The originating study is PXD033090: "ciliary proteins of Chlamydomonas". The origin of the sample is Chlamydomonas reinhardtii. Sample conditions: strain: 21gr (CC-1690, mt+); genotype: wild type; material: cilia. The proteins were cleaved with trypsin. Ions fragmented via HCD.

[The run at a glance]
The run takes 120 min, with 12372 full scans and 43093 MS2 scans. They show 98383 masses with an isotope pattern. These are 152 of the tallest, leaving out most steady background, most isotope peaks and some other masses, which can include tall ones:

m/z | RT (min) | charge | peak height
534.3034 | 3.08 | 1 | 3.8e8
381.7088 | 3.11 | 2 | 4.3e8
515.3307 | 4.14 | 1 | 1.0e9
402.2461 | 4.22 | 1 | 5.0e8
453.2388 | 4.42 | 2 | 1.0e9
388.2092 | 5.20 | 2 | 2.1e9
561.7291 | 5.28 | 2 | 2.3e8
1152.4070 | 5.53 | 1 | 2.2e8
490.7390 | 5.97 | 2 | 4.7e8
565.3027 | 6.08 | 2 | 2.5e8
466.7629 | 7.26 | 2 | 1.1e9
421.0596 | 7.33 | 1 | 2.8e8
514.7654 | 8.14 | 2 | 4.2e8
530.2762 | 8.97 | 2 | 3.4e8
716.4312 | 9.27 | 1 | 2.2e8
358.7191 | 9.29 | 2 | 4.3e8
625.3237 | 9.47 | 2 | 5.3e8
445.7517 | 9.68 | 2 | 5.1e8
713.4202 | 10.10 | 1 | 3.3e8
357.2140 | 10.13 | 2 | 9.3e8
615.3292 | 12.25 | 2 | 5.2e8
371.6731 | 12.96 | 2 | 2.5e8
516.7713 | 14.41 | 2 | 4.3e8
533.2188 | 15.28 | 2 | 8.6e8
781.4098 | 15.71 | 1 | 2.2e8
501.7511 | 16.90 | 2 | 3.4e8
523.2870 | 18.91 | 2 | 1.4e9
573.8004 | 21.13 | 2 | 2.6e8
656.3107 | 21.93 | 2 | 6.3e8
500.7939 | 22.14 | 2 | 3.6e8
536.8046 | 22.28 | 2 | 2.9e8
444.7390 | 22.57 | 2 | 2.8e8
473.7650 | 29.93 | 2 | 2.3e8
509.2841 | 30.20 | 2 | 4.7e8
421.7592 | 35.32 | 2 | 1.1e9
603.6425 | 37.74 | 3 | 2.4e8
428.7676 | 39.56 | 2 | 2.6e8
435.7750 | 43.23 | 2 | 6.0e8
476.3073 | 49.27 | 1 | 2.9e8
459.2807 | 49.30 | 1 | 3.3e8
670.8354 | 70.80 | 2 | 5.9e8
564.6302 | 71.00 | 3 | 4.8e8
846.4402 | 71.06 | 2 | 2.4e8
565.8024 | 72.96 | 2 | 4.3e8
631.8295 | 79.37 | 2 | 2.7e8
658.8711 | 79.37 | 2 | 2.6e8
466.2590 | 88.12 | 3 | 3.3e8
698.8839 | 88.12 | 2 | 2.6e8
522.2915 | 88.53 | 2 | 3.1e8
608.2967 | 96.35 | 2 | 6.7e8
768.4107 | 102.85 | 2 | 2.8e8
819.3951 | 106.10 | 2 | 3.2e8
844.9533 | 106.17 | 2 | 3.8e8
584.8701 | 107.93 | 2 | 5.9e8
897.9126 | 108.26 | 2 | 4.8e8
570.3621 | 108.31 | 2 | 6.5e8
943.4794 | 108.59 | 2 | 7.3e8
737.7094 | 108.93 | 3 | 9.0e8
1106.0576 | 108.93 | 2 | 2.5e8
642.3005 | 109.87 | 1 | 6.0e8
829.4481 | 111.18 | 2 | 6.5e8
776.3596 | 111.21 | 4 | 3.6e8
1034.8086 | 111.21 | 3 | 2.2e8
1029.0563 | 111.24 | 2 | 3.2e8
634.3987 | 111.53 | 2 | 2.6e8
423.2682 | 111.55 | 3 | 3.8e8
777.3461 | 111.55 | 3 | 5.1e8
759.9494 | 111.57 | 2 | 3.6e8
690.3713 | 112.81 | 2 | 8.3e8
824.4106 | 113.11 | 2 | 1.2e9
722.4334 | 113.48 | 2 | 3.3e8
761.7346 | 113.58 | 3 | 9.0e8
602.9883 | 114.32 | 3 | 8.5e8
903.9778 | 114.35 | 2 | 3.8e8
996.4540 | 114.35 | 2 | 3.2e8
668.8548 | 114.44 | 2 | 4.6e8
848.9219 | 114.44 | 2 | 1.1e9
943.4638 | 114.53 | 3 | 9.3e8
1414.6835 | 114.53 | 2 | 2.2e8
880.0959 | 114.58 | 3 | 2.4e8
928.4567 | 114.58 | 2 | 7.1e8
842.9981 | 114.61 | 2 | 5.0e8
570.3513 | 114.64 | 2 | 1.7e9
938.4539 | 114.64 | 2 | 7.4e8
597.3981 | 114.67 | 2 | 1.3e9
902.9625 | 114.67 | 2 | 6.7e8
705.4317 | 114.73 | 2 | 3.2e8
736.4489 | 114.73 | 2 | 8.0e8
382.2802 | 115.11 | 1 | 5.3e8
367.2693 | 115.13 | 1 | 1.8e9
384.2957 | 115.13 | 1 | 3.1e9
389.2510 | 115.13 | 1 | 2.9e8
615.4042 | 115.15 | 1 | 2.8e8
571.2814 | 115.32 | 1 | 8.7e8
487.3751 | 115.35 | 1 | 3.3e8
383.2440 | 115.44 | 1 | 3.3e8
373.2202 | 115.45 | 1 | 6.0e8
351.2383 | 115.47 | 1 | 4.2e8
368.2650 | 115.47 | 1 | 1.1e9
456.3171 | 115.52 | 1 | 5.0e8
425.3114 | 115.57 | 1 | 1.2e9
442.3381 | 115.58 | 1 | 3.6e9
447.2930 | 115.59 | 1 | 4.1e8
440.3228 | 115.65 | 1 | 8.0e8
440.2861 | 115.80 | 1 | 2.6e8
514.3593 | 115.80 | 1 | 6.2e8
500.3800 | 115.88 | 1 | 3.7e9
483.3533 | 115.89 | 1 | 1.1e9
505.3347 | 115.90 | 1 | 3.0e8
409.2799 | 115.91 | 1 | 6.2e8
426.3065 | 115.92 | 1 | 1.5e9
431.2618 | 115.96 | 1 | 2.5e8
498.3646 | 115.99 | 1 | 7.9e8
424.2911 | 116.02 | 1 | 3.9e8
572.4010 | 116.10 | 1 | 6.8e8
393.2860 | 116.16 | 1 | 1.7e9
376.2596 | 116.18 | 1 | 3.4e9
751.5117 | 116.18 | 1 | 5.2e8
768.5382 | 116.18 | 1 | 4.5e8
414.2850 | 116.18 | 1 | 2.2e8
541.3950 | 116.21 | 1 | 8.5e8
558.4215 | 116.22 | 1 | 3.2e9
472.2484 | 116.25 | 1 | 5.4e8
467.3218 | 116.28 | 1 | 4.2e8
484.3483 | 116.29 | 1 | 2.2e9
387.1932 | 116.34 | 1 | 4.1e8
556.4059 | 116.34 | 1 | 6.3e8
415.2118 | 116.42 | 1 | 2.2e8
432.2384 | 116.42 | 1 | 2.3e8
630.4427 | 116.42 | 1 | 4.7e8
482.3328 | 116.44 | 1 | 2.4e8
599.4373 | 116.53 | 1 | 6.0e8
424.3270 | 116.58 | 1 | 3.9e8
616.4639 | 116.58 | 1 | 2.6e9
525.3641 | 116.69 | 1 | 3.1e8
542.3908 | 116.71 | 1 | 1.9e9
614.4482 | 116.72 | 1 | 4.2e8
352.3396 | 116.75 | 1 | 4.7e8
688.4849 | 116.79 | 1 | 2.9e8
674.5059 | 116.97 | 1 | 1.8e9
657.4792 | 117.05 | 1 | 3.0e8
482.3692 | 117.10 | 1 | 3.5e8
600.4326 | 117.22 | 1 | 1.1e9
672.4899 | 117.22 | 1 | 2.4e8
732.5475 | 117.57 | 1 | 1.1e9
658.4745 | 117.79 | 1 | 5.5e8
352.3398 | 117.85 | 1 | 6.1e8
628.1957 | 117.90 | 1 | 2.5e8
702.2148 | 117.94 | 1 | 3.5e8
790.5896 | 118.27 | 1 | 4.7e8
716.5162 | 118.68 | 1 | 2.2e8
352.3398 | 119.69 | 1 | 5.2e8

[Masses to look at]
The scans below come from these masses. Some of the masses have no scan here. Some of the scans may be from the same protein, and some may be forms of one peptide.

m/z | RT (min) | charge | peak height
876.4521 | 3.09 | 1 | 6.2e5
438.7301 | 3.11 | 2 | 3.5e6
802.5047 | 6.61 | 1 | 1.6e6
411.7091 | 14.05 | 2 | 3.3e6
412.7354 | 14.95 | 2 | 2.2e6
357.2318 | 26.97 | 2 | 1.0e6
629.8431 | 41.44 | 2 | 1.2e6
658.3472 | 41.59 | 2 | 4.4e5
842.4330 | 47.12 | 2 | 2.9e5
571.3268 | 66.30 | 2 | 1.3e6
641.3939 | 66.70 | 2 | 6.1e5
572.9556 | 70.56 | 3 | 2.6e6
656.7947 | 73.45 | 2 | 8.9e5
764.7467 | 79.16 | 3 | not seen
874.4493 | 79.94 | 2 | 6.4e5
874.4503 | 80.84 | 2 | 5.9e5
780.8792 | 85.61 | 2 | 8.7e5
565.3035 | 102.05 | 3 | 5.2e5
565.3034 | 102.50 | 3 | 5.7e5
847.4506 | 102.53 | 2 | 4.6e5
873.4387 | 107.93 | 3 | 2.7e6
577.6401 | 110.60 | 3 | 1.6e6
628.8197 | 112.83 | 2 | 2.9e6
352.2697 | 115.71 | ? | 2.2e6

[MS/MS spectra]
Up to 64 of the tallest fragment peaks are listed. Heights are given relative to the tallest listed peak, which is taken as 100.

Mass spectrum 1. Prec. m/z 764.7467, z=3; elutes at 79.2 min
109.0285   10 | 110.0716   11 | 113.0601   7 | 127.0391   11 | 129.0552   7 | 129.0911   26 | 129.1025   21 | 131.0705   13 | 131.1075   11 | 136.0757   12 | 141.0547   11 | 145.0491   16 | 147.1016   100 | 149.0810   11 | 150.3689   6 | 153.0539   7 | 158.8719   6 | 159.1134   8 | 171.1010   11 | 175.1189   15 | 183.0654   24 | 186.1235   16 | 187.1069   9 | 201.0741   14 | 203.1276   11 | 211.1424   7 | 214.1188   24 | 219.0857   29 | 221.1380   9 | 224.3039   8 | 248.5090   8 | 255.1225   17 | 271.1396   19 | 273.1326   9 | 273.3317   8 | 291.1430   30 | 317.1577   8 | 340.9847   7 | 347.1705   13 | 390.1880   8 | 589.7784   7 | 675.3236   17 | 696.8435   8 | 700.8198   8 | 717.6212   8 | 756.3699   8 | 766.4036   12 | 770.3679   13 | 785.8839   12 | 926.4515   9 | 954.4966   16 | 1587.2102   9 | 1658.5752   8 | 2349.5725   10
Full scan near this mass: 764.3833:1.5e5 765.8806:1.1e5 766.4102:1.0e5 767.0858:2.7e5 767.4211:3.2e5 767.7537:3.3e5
Top candidate: NVGLPLKPSHLHLDHGAMAGAR as its M+1 isotope (prob. 85%)
Peak labels:
  110.07 Imm-H
  175.12 y1
  186.12 a2
  214.12 b2
  271.14 b3
  317.16 y7 2+
  770.37 y8
  954.50 y18 2+

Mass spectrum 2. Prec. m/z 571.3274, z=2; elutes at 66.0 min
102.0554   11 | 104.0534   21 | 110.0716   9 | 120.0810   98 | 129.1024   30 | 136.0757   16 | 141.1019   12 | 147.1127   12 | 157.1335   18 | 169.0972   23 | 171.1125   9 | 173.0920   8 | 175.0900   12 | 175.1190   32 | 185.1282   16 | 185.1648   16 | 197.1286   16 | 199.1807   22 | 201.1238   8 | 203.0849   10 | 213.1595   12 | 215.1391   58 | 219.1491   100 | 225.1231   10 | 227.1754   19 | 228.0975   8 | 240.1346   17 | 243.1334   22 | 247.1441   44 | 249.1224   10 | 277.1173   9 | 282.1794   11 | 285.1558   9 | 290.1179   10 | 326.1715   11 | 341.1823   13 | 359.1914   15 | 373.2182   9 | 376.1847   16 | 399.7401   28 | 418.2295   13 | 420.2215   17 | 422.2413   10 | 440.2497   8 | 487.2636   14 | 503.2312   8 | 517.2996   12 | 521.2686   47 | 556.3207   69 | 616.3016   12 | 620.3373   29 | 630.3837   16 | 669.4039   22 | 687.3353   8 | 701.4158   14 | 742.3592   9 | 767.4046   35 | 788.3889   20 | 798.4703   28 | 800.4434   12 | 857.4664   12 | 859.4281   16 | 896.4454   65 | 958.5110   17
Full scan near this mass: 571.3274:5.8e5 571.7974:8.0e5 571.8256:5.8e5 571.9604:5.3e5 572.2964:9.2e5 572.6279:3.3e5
Top candidate: ELTPALVAAEK (prob. 99%)
Peak labels:
  102.06 a1
  129.10 y1-H2O
  147.11 y1
  215.14 a2
  225.12 b2-H2O
  243.13 b2
  326.17 b3-H2O
  399.74 y8 2+
  418.23 y4
  517.30 y5
  630.38 y6
  701.42 y7
  798.47 y8
Apparently also in the isolation window: MAATQPAALATAENPTR/3 at m/z 571.96, with y1 175.12, b2 203.08, y3 373.22, y4 487.26, b5 503.23, y5 616.30, b8 742.36, y7 788.39, y8 859.43

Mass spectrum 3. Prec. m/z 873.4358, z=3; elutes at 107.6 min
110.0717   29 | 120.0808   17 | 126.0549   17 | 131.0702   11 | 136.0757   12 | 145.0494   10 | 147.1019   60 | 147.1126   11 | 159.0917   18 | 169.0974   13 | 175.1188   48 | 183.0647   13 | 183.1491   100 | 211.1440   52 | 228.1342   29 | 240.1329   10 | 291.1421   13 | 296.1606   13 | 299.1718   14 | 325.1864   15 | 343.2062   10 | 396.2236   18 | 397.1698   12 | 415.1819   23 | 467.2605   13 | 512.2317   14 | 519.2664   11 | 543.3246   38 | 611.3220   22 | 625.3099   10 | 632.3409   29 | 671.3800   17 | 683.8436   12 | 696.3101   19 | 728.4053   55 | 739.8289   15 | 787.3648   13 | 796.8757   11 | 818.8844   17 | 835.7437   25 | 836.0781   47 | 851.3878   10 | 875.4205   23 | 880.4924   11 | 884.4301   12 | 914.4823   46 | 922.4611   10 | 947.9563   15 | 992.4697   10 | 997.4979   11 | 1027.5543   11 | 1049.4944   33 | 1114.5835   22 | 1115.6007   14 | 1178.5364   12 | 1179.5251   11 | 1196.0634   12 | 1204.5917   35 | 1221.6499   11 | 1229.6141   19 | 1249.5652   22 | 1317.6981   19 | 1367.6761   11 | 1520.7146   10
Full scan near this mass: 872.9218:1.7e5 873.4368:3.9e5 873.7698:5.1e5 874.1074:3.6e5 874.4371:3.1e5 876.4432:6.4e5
Top candidate: LPPTTDVGAGGTGQHDSLWGGAPGTLR (prob. 90%)
Peak labels:
  110.07 Imm-H
  159.09 Imm-W
  169.10 internal-AP
  175.12 y1
  183.15 a2
  211.14 b2
  296.16 internal-PPT
  299.17 y6-NH3 2+
  415.18 internal-PTTD
  512.23 internal-PPTTD
  543.32 y5
  625.31 b6
  671.38 y7
  683.84 y13 2+
  728.41 y8
  787.36 b17-H2O 2+
  835.74 y26 3+
  836.08 y26 3+ M+1
  875.42 y18-NH3 2+
  914.48 y9
  947.96 y20 2+
  997.50 y21 2+
  1027.55 y10
  1114.58 y11
  1196.06 y25-NH3 2+
  1204.59 y25 2+
  1229.61 y12
Apparently also in the isolation window: VQASLAEGASLSDAWSR/2 at m/z 874.43, with b2 228.13, y4 519.27, y9 992.47, y10 1049.49, y11 1178.54

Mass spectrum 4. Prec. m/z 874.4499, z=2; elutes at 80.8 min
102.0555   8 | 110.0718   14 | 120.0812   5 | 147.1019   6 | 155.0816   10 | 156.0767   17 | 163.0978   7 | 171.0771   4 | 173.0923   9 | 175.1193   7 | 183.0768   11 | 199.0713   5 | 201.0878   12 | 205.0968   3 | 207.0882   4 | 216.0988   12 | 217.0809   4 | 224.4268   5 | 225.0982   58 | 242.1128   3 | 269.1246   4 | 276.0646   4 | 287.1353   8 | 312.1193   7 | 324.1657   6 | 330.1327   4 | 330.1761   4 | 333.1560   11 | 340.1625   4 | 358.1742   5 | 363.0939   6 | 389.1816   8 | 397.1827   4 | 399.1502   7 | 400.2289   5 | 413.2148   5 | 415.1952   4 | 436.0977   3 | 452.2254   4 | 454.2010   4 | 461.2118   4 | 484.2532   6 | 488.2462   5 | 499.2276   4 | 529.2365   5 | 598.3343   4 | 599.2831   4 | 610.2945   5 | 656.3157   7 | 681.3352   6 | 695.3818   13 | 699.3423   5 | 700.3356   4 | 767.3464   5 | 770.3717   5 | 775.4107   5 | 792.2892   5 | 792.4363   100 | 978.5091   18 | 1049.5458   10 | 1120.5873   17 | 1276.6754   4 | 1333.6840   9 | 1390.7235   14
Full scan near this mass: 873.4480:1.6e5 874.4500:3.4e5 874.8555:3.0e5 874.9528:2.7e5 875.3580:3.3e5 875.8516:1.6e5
Top candidate: SGAAAGGGVAAWPPPTPQR (prob. 99%)
Peak labels:
  175.12 y1
  216.10 b3
  269.12 b4-H2O
  287.14 b4
  330.18 a5
  340.16 b5-H2O
  358.17 b5
  397.18 b6-H2O
  400.23 y3
  415.20 b6
  454.20 b7-H2O
  484.25 y4-NH3
  529.24 b8
  598.33 y5
  610.29 b9-H2O
  681.34 b10-H2O
  695.38 y6
  699.34 b10
  770.37 b11
  775.41 y7-NH3
  792.44 y7
  978.51 y8
  1049.55 y9
  1120.59 y10
  1276.68 y12
  1333.68 y13
  1390.72 y14

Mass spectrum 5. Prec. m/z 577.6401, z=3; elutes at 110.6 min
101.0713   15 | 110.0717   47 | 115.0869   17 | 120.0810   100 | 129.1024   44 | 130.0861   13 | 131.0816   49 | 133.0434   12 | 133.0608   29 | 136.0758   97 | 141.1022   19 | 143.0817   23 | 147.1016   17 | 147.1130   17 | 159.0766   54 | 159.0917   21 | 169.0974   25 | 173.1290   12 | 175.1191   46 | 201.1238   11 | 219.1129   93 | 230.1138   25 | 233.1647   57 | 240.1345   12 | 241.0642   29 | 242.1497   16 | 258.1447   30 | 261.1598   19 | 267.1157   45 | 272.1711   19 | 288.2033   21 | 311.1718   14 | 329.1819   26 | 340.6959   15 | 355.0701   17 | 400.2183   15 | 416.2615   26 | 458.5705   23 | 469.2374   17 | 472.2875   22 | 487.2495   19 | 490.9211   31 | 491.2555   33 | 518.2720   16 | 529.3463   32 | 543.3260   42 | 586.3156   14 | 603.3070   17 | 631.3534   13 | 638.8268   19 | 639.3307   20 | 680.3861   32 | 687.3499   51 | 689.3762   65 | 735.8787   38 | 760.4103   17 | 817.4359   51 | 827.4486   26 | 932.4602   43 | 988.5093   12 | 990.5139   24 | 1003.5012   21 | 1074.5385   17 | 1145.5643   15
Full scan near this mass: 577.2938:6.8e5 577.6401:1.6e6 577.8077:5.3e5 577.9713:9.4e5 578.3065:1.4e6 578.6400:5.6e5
Top candidate: IFPPASQYFHASLPR (prob. 99%)
Peak labels:
  101.07 Imm-Q
  110.07 Imm-H
  120.08 Imm-F
  136.08 Imm-Y
  175.12 y1
  233.16 a2
  261.16 b2
  272.17 y2
  340.70 y6 2+
  458.57 y12 3+
  472.29 y4
  487.25 y8-NH3 2+
  490.92 y13 3+
  491.26 y13 3+ M+1
  543.33 y5
  603.31 y10 2+
  638.83 y11 2+
  639.33 y11 2+ M+1
  680.39 y6
  687.35 y12 2+
  735.88 y13 2+
  827.45 y7
  990.51 y8

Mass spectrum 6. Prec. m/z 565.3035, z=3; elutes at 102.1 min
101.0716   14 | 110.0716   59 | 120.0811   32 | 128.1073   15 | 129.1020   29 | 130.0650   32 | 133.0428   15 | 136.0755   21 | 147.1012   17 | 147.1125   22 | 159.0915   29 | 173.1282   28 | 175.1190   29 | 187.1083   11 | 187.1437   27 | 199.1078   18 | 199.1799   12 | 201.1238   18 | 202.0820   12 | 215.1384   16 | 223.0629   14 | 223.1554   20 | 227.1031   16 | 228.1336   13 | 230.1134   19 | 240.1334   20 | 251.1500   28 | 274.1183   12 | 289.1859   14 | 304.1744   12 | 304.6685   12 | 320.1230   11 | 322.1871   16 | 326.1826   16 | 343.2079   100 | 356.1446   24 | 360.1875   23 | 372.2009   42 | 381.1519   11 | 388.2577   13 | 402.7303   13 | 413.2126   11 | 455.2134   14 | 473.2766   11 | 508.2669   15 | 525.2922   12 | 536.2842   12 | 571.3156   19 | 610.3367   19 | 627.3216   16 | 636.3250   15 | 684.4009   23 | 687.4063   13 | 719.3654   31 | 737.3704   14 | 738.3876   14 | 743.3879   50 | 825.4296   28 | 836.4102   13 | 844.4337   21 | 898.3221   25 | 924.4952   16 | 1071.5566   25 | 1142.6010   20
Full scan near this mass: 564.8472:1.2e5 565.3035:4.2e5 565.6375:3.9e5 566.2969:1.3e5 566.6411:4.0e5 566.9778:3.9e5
Top candidate: HLAWQTLTPEEVAAK (prob. 99%)
Peak labels:
  101.07 Imm-Q
  110.07 Imm-H
  129.10 y1-H2O
  147.11 y1
  159.09 Imm-W
  201.12 y2-NH3
  223.16 a2
  251.15 b2
  289.19 y3
  304.17 b3-H2O
  322.19 b3
  356.14 internal-PEE
  360.19 b6-H2O 2+
  372.20 y7 2+
  388.26 y4
  455.21 internal-PEEV
  508.27 b4
  636.33 b5
  719.37 b6-H2O
  737.37 b6
  743.39 y7
  844.43 y8

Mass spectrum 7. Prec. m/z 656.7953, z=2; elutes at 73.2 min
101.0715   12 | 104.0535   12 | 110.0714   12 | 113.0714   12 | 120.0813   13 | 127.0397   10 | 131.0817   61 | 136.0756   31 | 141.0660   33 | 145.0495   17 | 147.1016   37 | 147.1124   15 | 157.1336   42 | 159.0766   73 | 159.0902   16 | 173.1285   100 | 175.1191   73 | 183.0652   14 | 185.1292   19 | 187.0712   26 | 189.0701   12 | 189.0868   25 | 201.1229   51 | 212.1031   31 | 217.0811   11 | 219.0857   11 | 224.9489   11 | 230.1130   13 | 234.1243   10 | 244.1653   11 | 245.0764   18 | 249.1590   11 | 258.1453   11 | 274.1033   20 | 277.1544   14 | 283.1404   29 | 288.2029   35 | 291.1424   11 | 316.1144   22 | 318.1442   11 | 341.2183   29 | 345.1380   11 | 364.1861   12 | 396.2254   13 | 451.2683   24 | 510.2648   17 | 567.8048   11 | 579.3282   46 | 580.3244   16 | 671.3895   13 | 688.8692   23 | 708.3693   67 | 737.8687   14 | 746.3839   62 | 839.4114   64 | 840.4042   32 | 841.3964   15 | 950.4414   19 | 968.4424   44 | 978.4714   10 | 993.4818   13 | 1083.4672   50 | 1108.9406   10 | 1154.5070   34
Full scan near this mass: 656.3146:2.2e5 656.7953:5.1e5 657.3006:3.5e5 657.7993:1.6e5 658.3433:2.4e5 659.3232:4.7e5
Top candidate: ASADEMEQYLR (prob. 99%)
Peak labels:
  101.07 Imm-Q
  104.05 Imm-M
  131.08 a2
  136.08 Imm-Y
  141.07 b2-H2O
  159.08 b2
  175.12 y1
  187.07 internal-AD
  212.10 b3-H2O
  217.08 internal-DE-CO
  230.11 b3
  245.08 internal-DE
  249.16 internal-YL-CO
  274.10 internal-SAD
  277.15 internal-YL
  288.20 y2
  316.11 internal-ADE
  345.14 b4
  451.27 y3
  579.33 y4
  708.37 y5
  839.41 y6
  950.44 y7-H2O
  968.44 y7
  1083.47 y8
  1154.51 y9

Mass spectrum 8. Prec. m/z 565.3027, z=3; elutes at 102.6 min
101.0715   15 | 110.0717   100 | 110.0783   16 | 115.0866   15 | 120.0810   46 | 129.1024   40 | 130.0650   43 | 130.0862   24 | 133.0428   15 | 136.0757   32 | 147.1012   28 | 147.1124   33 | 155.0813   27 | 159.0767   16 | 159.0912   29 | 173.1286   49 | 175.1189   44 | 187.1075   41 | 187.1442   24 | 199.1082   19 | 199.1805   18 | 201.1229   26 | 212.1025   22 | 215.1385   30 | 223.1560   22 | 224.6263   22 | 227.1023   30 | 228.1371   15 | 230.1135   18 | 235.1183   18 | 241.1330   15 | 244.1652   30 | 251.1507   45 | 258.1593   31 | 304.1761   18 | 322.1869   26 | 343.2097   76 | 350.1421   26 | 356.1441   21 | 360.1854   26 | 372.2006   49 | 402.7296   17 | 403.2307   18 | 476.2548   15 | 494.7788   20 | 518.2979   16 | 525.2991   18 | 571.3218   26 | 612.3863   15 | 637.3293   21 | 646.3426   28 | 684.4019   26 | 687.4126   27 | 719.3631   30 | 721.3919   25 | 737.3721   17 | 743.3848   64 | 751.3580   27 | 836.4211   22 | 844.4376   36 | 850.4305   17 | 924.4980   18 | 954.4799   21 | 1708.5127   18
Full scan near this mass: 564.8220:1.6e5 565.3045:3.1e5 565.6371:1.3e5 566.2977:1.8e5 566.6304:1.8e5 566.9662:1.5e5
Same precursor as scan 6. Recurring here: that scan's b2, b3, b6, y1, y7, y7 2+ and y8.
Top candidate: HLAWQTLTPEEVAAK (prob. 99%)
Peak labels:
  101.07 Imm-Q
  110.07 Imm-H
  129.10 y1-H2O
  130.09 y1-NH3
  147.11 y1
  159.09 Imm-W
  201.12 y2-NH3
  223.16 a2
  251.15 b2
  304.18 b3-H2O
  322.19 b3
  356.14 internal-PEE
  360.19 b6-H2O 2+
  372.20 y7 2+
  476.25 b8 2+
  646.34 y6
  719.36 b6-H2O
  737.37 b6
  743.38 y7
  844.44 y8

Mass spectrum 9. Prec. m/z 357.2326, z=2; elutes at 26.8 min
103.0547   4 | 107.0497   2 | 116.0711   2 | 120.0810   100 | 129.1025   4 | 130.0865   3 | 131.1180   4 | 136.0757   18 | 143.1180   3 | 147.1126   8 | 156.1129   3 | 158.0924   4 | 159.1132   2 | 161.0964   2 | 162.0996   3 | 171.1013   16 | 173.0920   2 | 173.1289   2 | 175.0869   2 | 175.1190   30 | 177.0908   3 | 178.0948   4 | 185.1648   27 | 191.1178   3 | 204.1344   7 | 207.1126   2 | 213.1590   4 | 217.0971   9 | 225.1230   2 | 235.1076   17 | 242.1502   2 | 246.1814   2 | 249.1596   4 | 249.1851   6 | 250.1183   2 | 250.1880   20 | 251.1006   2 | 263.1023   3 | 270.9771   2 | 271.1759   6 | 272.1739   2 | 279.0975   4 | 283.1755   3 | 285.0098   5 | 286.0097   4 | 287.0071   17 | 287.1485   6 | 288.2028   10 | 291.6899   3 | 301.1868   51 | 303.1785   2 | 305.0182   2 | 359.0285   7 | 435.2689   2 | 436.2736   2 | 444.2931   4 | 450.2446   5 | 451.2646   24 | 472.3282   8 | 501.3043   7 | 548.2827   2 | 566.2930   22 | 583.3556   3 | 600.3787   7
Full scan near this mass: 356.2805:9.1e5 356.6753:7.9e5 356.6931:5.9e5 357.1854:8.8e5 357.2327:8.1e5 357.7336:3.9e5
Top candidate: LVSLPGK (prob. 99%)
Peak labels:
  129.10 y1-H2O
  130.09 y1-NH3
  147.11 y1
  185.16 a2
  204.13 y2
  213.16 b2
  242.15 y5-H2O 2+
  283.18 y3-H2O
  301.19 y3
  501.30 y5
  600.38 y6

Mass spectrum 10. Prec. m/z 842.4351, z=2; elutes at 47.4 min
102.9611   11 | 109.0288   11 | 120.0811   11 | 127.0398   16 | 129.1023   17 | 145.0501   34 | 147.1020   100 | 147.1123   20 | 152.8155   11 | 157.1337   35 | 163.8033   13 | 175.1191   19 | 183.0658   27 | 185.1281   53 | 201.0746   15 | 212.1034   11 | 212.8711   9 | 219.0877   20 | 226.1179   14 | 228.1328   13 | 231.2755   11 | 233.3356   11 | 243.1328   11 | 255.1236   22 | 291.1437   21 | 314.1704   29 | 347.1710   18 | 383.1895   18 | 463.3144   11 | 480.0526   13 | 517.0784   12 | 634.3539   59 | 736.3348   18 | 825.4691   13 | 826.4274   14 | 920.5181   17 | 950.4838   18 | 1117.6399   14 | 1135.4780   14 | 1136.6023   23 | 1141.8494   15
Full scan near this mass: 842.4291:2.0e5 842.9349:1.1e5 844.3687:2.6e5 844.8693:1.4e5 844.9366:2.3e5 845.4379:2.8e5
Top candidate: IAEYADTSAKPNYLK (prob. 90%)
Peak labels:
  129.10 y1-H2O
  147.11 y1
  157.13 a2
  185.13 b2
  314.17 b3
  634.35 y5
  920.52 y8
  1136.60 y10

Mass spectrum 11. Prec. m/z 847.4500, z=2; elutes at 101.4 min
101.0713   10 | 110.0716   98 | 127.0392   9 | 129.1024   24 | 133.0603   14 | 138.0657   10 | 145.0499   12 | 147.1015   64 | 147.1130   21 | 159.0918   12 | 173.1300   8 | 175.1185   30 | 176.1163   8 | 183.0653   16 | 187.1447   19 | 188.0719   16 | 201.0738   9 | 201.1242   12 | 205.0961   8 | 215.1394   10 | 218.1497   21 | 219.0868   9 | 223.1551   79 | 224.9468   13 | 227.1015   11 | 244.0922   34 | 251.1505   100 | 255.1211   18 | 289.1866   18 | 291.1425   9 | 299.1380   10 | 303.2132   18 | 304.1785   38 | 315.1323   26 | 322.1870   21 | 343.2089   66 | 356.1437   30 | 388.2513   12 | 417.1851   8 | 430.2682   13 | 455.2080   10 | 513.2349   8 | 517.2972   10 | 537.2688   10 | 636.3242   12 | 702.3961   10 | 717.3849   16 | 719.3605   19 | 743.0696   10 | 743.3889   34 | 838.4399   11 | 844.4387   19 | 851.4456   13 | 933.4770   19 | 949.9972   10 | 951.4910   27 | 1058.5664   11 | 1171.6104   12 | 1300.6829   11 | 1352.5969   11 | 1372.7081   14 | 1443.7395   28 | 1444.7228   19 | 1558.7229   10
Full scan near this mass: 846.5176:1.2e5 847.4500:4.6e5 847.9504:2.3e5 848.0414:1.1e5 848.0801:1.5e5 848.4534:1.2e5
Same neutral mass as scan 8, at another charge. Shared peaks include that scan's b2, b3, y1, y7 and y8.
Top candidate: HLAWQTLTPEEVAAK (prob. 99%)
Peak labels:
  101.07 Imm-Q
  110.07 Imm-H
  129.10 y1-H2O
  147.11 y1
  159.09 Imm-W
  187.14 internal-TL-CO
  201.12 y2-NH3
  215.14 internal-TL
  218.15 y2
  223.16 a2
  227.10 internal-PE
  251.15 b2
  289.19 y3
  304.18 b3-H2O
  322.19 b3
  356.14 internal-PEE
  388.25 y4
  517.30 y5
  636.32 b5
  719.36 b6-H2O
  743.39 y7
  838.44 parent-H2O 2+
  844.44 y8
  951.49 b8
  1058.57 y10
  1372.71 y12
  1443.74 y13

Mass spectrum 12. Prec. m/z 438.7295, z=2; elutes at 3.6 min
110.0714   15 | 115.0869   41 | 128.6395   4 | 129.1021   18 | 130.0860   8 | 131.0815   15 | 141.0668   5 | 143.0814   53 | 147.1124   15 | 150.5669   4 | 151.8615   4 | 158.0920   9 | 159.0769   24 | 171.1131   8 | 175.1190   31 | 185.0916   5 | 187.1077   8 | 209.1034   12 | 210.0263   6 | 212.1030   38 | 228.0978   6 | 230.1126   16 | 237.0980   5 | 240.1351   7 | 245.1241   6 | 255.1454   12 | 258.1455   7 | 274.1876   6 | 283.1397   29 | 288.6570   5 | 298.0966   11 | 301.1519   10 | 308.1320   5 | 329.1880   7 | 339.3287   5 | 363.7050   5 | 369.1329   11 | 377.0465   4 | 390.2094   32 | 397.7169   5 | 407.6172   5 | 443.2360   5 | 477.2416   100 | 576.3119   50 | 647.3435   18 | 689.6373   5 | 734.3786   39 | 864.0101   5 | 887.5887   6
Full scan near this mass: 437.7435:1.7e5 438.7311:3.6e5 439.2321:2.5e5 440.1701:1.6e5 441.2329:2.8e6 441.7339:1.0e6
Top candidate: AASAVSGASR (prob. 99%)
Peak labels:
  115.09 a2
  131.08 internal-AS-CO
  141.07 internal-AS-H2O
  143.08 b2
  158.09 y1-NH3
  159.08 internal-AS
  171.11 internal-AV
  175.12 y1
  187.11 internal-VS
  212.10 b3-H2O
  230.11 b3
  240.14 internal-SAV-H2O
  245.12 y2-NH3
  258.15 internal-SAV
  283.14 b4-H2O
  288.66 y6 2+
  301.15 b4
  390.21 y4
  477.24 y5
  576.31 y6
  647.34 y7
  734.38 y8

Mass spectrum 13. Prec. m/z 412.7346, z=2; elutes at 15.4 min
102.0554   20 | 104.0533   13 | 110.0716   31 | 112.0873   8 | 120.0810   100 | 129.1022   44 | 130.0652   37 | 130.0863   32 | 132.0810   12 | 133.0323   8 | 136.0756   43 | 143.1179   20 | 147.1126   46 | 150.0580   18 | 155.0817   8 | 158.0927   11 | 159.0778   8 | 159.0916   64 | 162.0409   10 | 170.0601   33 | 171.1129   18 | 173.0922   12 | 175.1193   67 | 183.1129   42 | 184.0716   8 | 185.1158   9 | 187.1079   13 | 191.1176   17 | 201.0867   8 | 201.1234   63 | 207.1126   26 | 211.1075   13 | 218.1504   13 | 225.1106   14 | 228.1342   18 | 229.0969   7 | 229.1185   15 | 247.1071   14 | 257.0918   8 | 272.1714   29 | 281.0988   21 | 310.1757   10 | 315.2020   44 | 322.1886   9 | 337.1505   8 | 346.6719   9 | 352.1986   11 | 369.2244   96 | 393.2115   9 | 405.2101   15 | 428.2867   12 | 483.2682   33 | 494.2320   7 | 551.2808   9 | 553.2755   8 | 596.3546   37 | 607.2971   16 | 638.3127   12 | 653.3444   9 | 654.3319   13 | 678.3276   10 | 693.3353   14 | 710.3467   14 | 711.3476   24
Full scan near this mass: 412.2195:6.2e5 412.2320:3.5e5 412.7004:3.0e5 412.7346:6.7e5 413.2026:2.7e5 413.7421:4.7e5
Top candidate: EVLNPPR (prob. 99%)
Peak labels:
  102.06 a1
  112.09 Imm-R-NH3
  158.09 y1-NH3
  175.12 y1
  201.12 a2
  211.11 b2-H2O
  229.12 b2
  272.17 y2
  352.20 y3-NH3
  369.22 y3
  483.27 y4
  596.35 y5

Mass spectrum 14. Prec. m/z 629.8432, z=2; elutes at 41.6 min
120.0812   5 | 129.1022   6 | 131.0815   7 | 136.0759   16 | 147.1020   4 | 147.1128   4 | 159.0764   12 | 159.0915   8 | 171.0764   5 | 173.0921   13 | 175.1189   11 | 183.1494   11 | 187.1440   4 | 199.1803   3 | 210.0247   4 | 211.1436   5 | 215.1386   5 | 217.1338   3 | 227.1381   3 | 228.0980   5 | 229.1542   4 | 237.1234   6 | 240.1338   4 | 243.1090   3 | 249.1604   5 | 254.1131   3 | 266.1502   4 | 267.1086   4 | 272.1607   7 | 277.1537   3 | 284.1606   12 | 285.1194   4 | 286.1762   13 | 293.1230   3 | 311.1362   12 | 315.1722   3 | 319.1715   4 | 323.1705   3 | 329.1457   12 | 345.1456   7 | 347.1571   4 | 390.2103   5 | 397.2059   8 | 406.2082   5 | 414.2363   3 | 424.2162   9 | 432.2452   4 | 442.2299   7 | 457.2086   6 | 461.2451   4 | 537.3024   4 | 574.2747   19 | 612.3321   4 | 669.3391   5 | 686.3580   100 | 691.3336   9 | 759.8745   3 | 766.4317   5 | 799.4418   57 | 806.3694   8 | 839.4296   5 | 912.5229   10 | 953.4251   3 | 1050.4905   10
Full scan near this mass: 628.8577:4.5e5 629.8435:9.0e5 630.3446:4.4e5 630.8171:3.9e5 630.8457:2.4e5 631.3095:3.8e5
Top candidate: GTSTLLGPAAASGR (prob. 99%)
Peak labels:
  131.08 a2
  159.08 b2
  175.12 y1
  187.14 internal-TL-CO
  215.14 internal-TL
  228.10 b3-H2O
  240.13 internal-PAA
  315.17 y7 2+
  319.17 y3
  329.15 b4-H2O
  347.16 b4
  390.21 y4
  442.23 b5-H2O
  461.25 y5
  612.33 b7-H2O
  686.36 y8
  799.44 y9
  912.52 y10

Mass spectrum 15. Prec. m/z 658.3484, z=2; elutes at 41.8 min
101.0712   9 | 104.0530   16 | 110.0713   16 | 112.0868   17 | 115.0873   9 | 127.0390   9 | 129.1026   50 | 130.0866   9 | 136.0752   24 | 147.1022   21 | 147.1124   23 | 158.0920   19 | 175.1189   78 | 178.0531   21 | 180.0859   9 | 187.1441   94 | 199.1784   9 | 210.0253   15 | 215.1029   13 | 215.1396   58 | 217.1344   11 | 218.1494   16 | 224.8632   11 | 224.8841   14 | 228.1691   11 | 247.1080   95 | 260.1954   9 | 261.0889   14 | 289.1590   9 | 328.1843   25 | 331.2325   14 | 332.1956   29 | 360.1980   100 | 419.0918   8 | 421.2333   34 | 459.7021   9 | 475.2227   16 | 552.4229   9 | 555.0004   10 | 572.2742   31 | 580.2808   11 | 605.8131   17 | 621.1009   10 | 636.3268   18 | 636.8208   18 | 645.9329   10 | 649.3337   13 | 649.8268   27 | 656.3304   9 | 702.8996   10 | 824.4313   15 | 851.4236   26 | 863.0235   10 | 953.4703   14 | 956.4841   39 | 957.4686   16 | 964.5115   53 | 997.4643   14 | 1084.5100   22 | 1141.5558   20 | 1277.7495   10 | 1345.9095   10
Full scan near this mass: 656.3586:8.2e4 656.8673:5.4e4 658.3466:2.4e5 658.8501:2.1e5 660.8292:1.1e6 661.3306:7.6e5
Top candidate: TLMELRPDANR (prob. 90%)
Peak labels:
  104.05 Imm-M
  112.09 Imm-R-NH3
  158.09 y1-NH3
  175.12 y1
  187.14 a2
  215.14 b2
  261.09 internal-ME
  289.16 y2
  360.20 y3
  421.23 b7 2+
  475.22 b4
  572.27 y5
  649.33 parent-H2O 2+
  649.83 parent-NH3 2+
  824.43 b7-NH3
  953.47 y8-NH3
  956.48 b8
  1084.51 y9-NH3
  1141.56 b10

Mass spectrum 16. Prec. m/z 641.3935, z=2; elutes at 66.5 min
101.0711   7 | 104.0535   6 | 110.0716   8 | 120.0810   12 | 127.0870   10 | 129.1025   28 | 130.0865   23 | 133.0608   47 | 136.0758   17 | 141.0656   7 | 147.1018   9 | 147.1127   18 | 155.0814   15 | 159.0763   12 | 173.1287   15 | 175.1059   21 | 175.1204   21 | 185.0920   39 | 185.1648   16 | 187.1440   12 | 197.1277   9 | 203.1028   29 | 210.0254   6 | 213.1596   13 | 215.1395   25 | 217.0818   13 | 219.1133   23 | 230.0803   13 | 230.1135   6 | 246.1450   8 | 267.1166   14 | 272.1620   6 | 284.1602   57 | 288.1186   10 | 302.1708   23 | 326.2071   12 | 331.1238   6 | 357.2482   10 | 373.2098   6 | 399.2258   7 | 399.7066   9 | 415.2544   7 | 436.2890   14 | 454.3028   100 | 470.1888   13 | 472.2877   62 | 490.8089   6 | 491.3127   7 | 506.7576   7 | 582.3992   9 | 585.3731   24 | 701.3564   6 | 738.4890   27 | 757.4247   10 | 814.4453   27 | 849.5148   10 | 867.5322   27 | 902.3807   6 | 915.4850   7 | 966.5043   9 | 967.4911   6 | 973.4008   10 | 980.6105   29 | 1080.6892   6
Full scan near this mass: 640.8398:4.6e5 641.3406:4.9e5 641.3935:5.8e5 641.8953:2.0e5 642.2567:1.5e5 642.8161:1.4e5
Top candidate: TTVLEGVKPPIK (prob. 99%)
Peak labels:
  129.10 y1-H2O
  130.09 y1-NH3
  147.11 y1
  175.11 a2
  185.09 b2-H2O
  185.16 internal-VL-CO
  203.10 b2
  213.16 internal-VL
  284.16 b3-H2O
  302.17 b3
  357.25 y3
  399.23 internal-VLEG
  415.25 b4
  436.29 y4-H2O
  454.30 y4
  490.81 y9 2+
  491.31 y9 2+ M+1
  582.40 y5
  738.49 y7
  849.51 y8-H2O
  867.53 y8
  980.61 y9

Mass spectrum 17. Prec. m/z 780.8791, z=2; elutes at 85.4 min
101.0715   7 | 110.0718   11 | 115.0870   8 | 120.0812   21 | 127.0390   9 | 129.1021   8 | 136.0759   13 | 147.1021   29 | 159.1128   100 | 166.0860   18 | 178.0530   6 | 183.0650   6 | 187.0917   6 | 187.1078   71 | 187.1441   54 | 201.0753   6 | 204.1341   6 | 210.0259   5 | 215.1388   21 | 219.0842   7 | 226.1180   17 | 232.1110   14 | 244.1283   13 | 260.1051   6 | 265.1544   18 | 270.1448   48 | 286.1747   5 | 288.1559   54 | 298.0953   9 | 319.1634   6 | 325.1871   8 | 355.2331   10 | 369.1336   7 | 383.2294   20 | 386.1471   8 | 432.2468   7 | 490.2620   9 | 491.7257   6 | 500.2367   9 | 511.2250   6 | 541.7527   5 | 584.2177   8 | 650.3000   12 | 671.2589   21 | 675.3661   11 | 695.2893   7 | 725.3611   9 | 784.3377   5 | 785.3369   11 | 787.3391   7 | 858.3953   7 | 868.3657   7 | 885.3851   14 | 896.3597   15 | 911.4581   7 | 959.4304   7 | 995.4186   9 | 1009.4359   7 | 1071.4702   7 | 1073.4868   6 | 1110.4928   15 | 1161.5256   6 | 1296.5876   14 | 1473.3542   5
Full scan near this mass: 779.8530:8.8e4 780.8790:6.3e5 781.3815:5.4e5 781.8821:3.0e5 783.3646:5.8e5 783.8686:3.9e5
Top candidate: SVTLSNTAHC[Carbamidomethyl]PQVF (prob. 99%)
Peak labels:
  101.07 Imm-Q
  110.07 Imm-H
  120.08 Imm-F
  159.11 a2
  166.09 y1
  187.11 b2
  187.14 internal-TL-CO
  215.14 internal-TL
  226.12 internal-PQ
  265.15 y2
  270.14 b3-H2O
  288.16 b3
  298.10 internal-HC[Carbamidomethyl]
  325.19 internal-PQV
  369.13 internal-AHC[Carbamidomethyl]
  383.23 b4-H2O
  386.15 internal-C[Carbamidomethyl]PQ
  490.26 y4
  650.30 y5
  858.40 y7
  911.46 b9
  959.43 y8
  1071.47 b10
  1073.49 y9
  1296.59 b12

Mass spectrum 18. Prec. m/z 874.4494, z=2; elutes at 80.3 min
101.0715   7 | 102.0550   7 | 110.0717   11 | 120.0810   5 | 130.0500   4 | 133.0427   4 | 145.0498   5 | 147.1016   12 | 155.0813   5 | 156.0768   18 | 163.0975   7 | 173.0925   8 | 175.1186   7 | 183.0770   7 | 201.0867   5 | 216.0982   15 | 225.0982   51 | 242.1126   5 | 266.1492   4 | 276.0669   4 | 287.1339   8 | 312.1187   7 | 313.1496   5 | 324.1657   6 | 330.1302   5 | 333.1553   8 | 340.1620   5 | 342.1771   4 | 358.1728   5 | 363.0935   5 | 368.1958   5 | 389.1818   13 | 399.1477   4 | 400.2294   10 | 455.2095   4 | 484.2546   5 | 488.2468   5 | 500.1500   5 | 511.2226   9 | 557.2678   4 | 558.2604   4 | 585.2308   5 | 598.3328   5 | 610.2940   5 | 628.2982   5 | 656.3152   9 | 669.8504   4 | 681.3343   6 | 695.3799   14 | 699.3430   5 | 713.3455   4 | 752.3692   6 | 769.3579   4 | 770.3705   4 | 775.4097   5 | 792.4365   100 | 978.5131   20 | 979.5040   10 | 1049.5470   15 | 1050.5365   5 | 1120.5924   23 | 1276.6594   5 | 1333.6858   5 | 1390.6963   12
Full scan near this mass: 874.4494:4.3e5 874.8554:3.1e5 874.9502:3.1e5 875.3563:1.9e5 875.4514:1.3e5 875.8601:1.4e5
The same precursor as scan 4. The peaks in common include scan 4's y6, y7, y8, y9, y10, y12, y13 and y14.
Top candidate: SGAAAGGGVAAWPPPTPQR (prob. 99%)
Peak labels:
  101.07 Imm-Q
  175.12 y1
  216.10 b3
  287.13 b4
  340.16 b5-H2O
  358.17 b5
  400.23 y3
  484.25 y4-NH3
  511.22 b8-H2O
  598.33 y5
  610.29 b9-H2O
  628.30 b9
  681.33 b10-H2O
  695.38 y6
  699.34 b10
  752.37 b11-H2O
  770.37 b11
  775.41 y7-NH3
  792.44 y7
  978.51 y8
  1049.55 y9
  1120.59 y10
  1276.66 y12
  1333.69 y13
  1390.70 y14

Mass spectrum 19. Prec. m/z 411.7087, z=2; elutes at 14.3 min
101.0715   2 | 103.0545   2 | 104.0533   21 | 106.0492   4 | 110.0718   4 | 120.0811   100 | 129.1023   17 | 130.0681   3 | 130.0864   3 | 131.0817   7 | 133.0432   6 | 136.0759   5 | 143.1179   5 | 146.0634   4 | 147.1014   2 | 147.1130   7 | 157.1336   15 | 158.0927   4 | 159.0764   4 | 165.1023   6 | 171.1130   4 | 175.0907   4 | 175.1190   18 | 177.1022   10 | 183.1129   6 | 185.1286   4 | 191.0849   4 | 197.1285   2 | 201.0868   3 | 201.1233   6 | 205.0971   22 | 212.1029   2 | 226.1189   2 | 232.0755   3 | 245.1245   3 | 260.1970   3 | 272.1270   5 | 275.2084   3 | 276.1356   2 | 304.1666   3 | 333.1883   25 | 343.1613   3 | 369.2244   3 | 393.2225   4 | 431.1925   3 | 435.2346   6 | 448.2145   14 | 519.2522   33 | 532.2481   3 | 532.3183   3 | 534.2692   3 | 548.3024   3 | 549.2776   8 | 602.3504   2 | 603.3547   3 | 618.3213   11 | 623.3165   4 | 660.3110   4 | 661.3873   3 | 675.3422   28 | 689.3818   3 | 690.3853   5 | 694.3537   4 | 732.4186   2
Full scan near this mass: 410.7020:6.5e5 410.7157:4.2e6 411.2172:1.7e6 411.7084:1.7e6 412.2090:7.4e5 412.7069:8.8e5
Top candidate: FGVADASR (prob. 99%)
Peak labels:
  120.08 Imm-F
  131.08 internal-AS-CO
  143.12 internal-VA-CO
  158.09 y1-NH3
  159.08 internal-AS
  171.11 internal-VA
  175.12 y1
  177.10 a2
  205.10 b2
  245.12 y2-NH3
  304.17 b3
  333.19 y3
  343.16 internal-GVAD
  431.19 y4-NH3
  448.21 y4
  519.25 y5
  618.32 y6
  675.34 y7

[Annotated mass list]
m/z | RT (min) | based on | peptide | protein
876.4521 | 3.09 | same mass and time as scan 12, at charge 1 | AASAVSGASR | Deleted in lung and esophageal cancer protein 1 Ig-like domain-containing protein (A0A2K3DQM4)
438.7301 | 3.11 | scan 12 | AASAVSGASR | Deleted in lung and esophageal cancer protein 1 Ig-like domain-containing protein (A0A2K3DQM4)
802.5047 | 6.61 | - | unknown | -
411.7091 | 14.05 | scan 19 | FGVADASR | Deleted in lung and esophageal cancer protein 1 Ig-like domain-containing protein (A0A2K3DQM4)
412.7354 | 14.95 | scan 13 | EVLNPPR | Deleted in lung and esophageal cancer protein 1 Ig-like domain-containing protein (A0A2K3DQM4)
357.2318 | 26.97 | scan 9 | LVSLPGK | Deleted in lung and esophageal cancer protein 1 Ig-like domain-containing protein (A0A2K3DQM4)
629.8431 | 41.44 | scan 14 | GTSTLLGPAAASGR | Deleted in lung and esophageal cancer protein 1 Ig-like domain-containing protein (A0A2K3DQM4)
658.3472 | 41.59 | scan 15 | TLMELRPDANR | Deleted in lung and esophageal cancer protein 1 Ig-like domain-containing protein (A0A2K3DQM4)
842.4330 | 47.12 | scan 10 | IAEYADTSAKPNYLK | Deleted in lung and esophageal cancer protein 1 Ig-like domain-containing protein (A0A2K3DQM4)
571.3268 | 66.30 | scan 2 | ELTPALVAAEK | Deleted in lung and esophageal cancer protein 1 Ig-like domain-containing protein (A0A2K3DQM4)
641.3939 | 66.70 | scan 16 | TTVLEGVKPPIK | Deleted in lung and esophageal cancer protein 1 Ig-like domain-containing protein (A0A2K3DQM4)
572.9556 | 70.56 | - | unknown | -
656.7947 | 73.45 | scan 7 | ASADEMEQYLR | Deleted in lung and esophageal cancer protein 1 Ig-like domain-containing protein (A0A2K3DQM4)
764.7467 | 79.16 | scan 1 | NVGLPLKPSHLHLDHGAMAGAR as its M+1 isotope | Deleted in lung and esophageal cancer protein 1 Ig-like domain-containing protein (A0A2K3DQM4)
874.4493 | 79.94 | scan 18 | SGAAAGGGVAAWPPPTPQR | Deleted in lung and esophageal cancer protein 1 Ig-like domain-containing protein (A0A2K3DQM4)
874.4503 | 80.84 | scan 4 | SGAAAGGGVAAWPPPTPQR | Deleted in lung and esophageal cancer protein 1 Ig-like domain-containing protein (A0A2K3DQM4)
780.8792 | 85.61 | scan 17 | SVTLSNTAHC[Carbamidomethyl]PQVF | Deleted in lung and esophageal cancer protein 1 Ig-like domain-containing protein (A0A2K3DQM4)
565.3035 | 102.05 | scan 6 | HLAWQTLTPEEVAAK | Deleted in lung and esophageal cancer protein 1 Ig-like domain-containing protein (A0A2K3DQM4)
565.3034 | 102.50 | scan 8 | HLAWQTLTPEEVAAK | Deleted in lung and esophageal cancer protein 1 Ig-like domain-containing protein (A0A2K3DQM4)
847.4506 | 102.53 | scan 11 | HLAWQTLTPEEVAAK | Deleted in lung and esophageal cancer protein 1 Ig-like domain-containing protein (A0A2K3DQM4)
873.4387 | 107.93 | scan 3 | LPPTTDVGAGGTGQHDSLWGGAPGTLR | Deleted in lung and esophageal cancer protein 1 Ig-like domain-containing protein (A0A2K3DQM4)
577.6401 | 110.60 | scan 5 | IFPPASQYFHASLPR | Deleted in lung and esophageal cancer protein 1 Ig-like domain-containing protein (A0A2K3DQM4)
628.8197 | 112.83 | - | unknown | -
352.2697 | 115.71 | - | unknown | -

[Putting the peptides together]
- Scans 1, 2, 3, 4, 5, 6, 7, 8, 9, 10, 11, 12, 13, 14, 15, 16, 17, 18 and 19: 16 peptides of Deleted in lung and esophageal cancer protein 1 Ig-like domain-containing protein (CHLRE_06g296850v5, A0A2K3DQM4). These scans cover residues 64-74, 101-122, 140-161, 189-203, 253-263, 269-280, 327-341, 796-802, 932-942, 1376-1394, 1433-1440, 1660-1686, 1846-1859, 1885-1898 and 2087-2096 of its 2215 residues.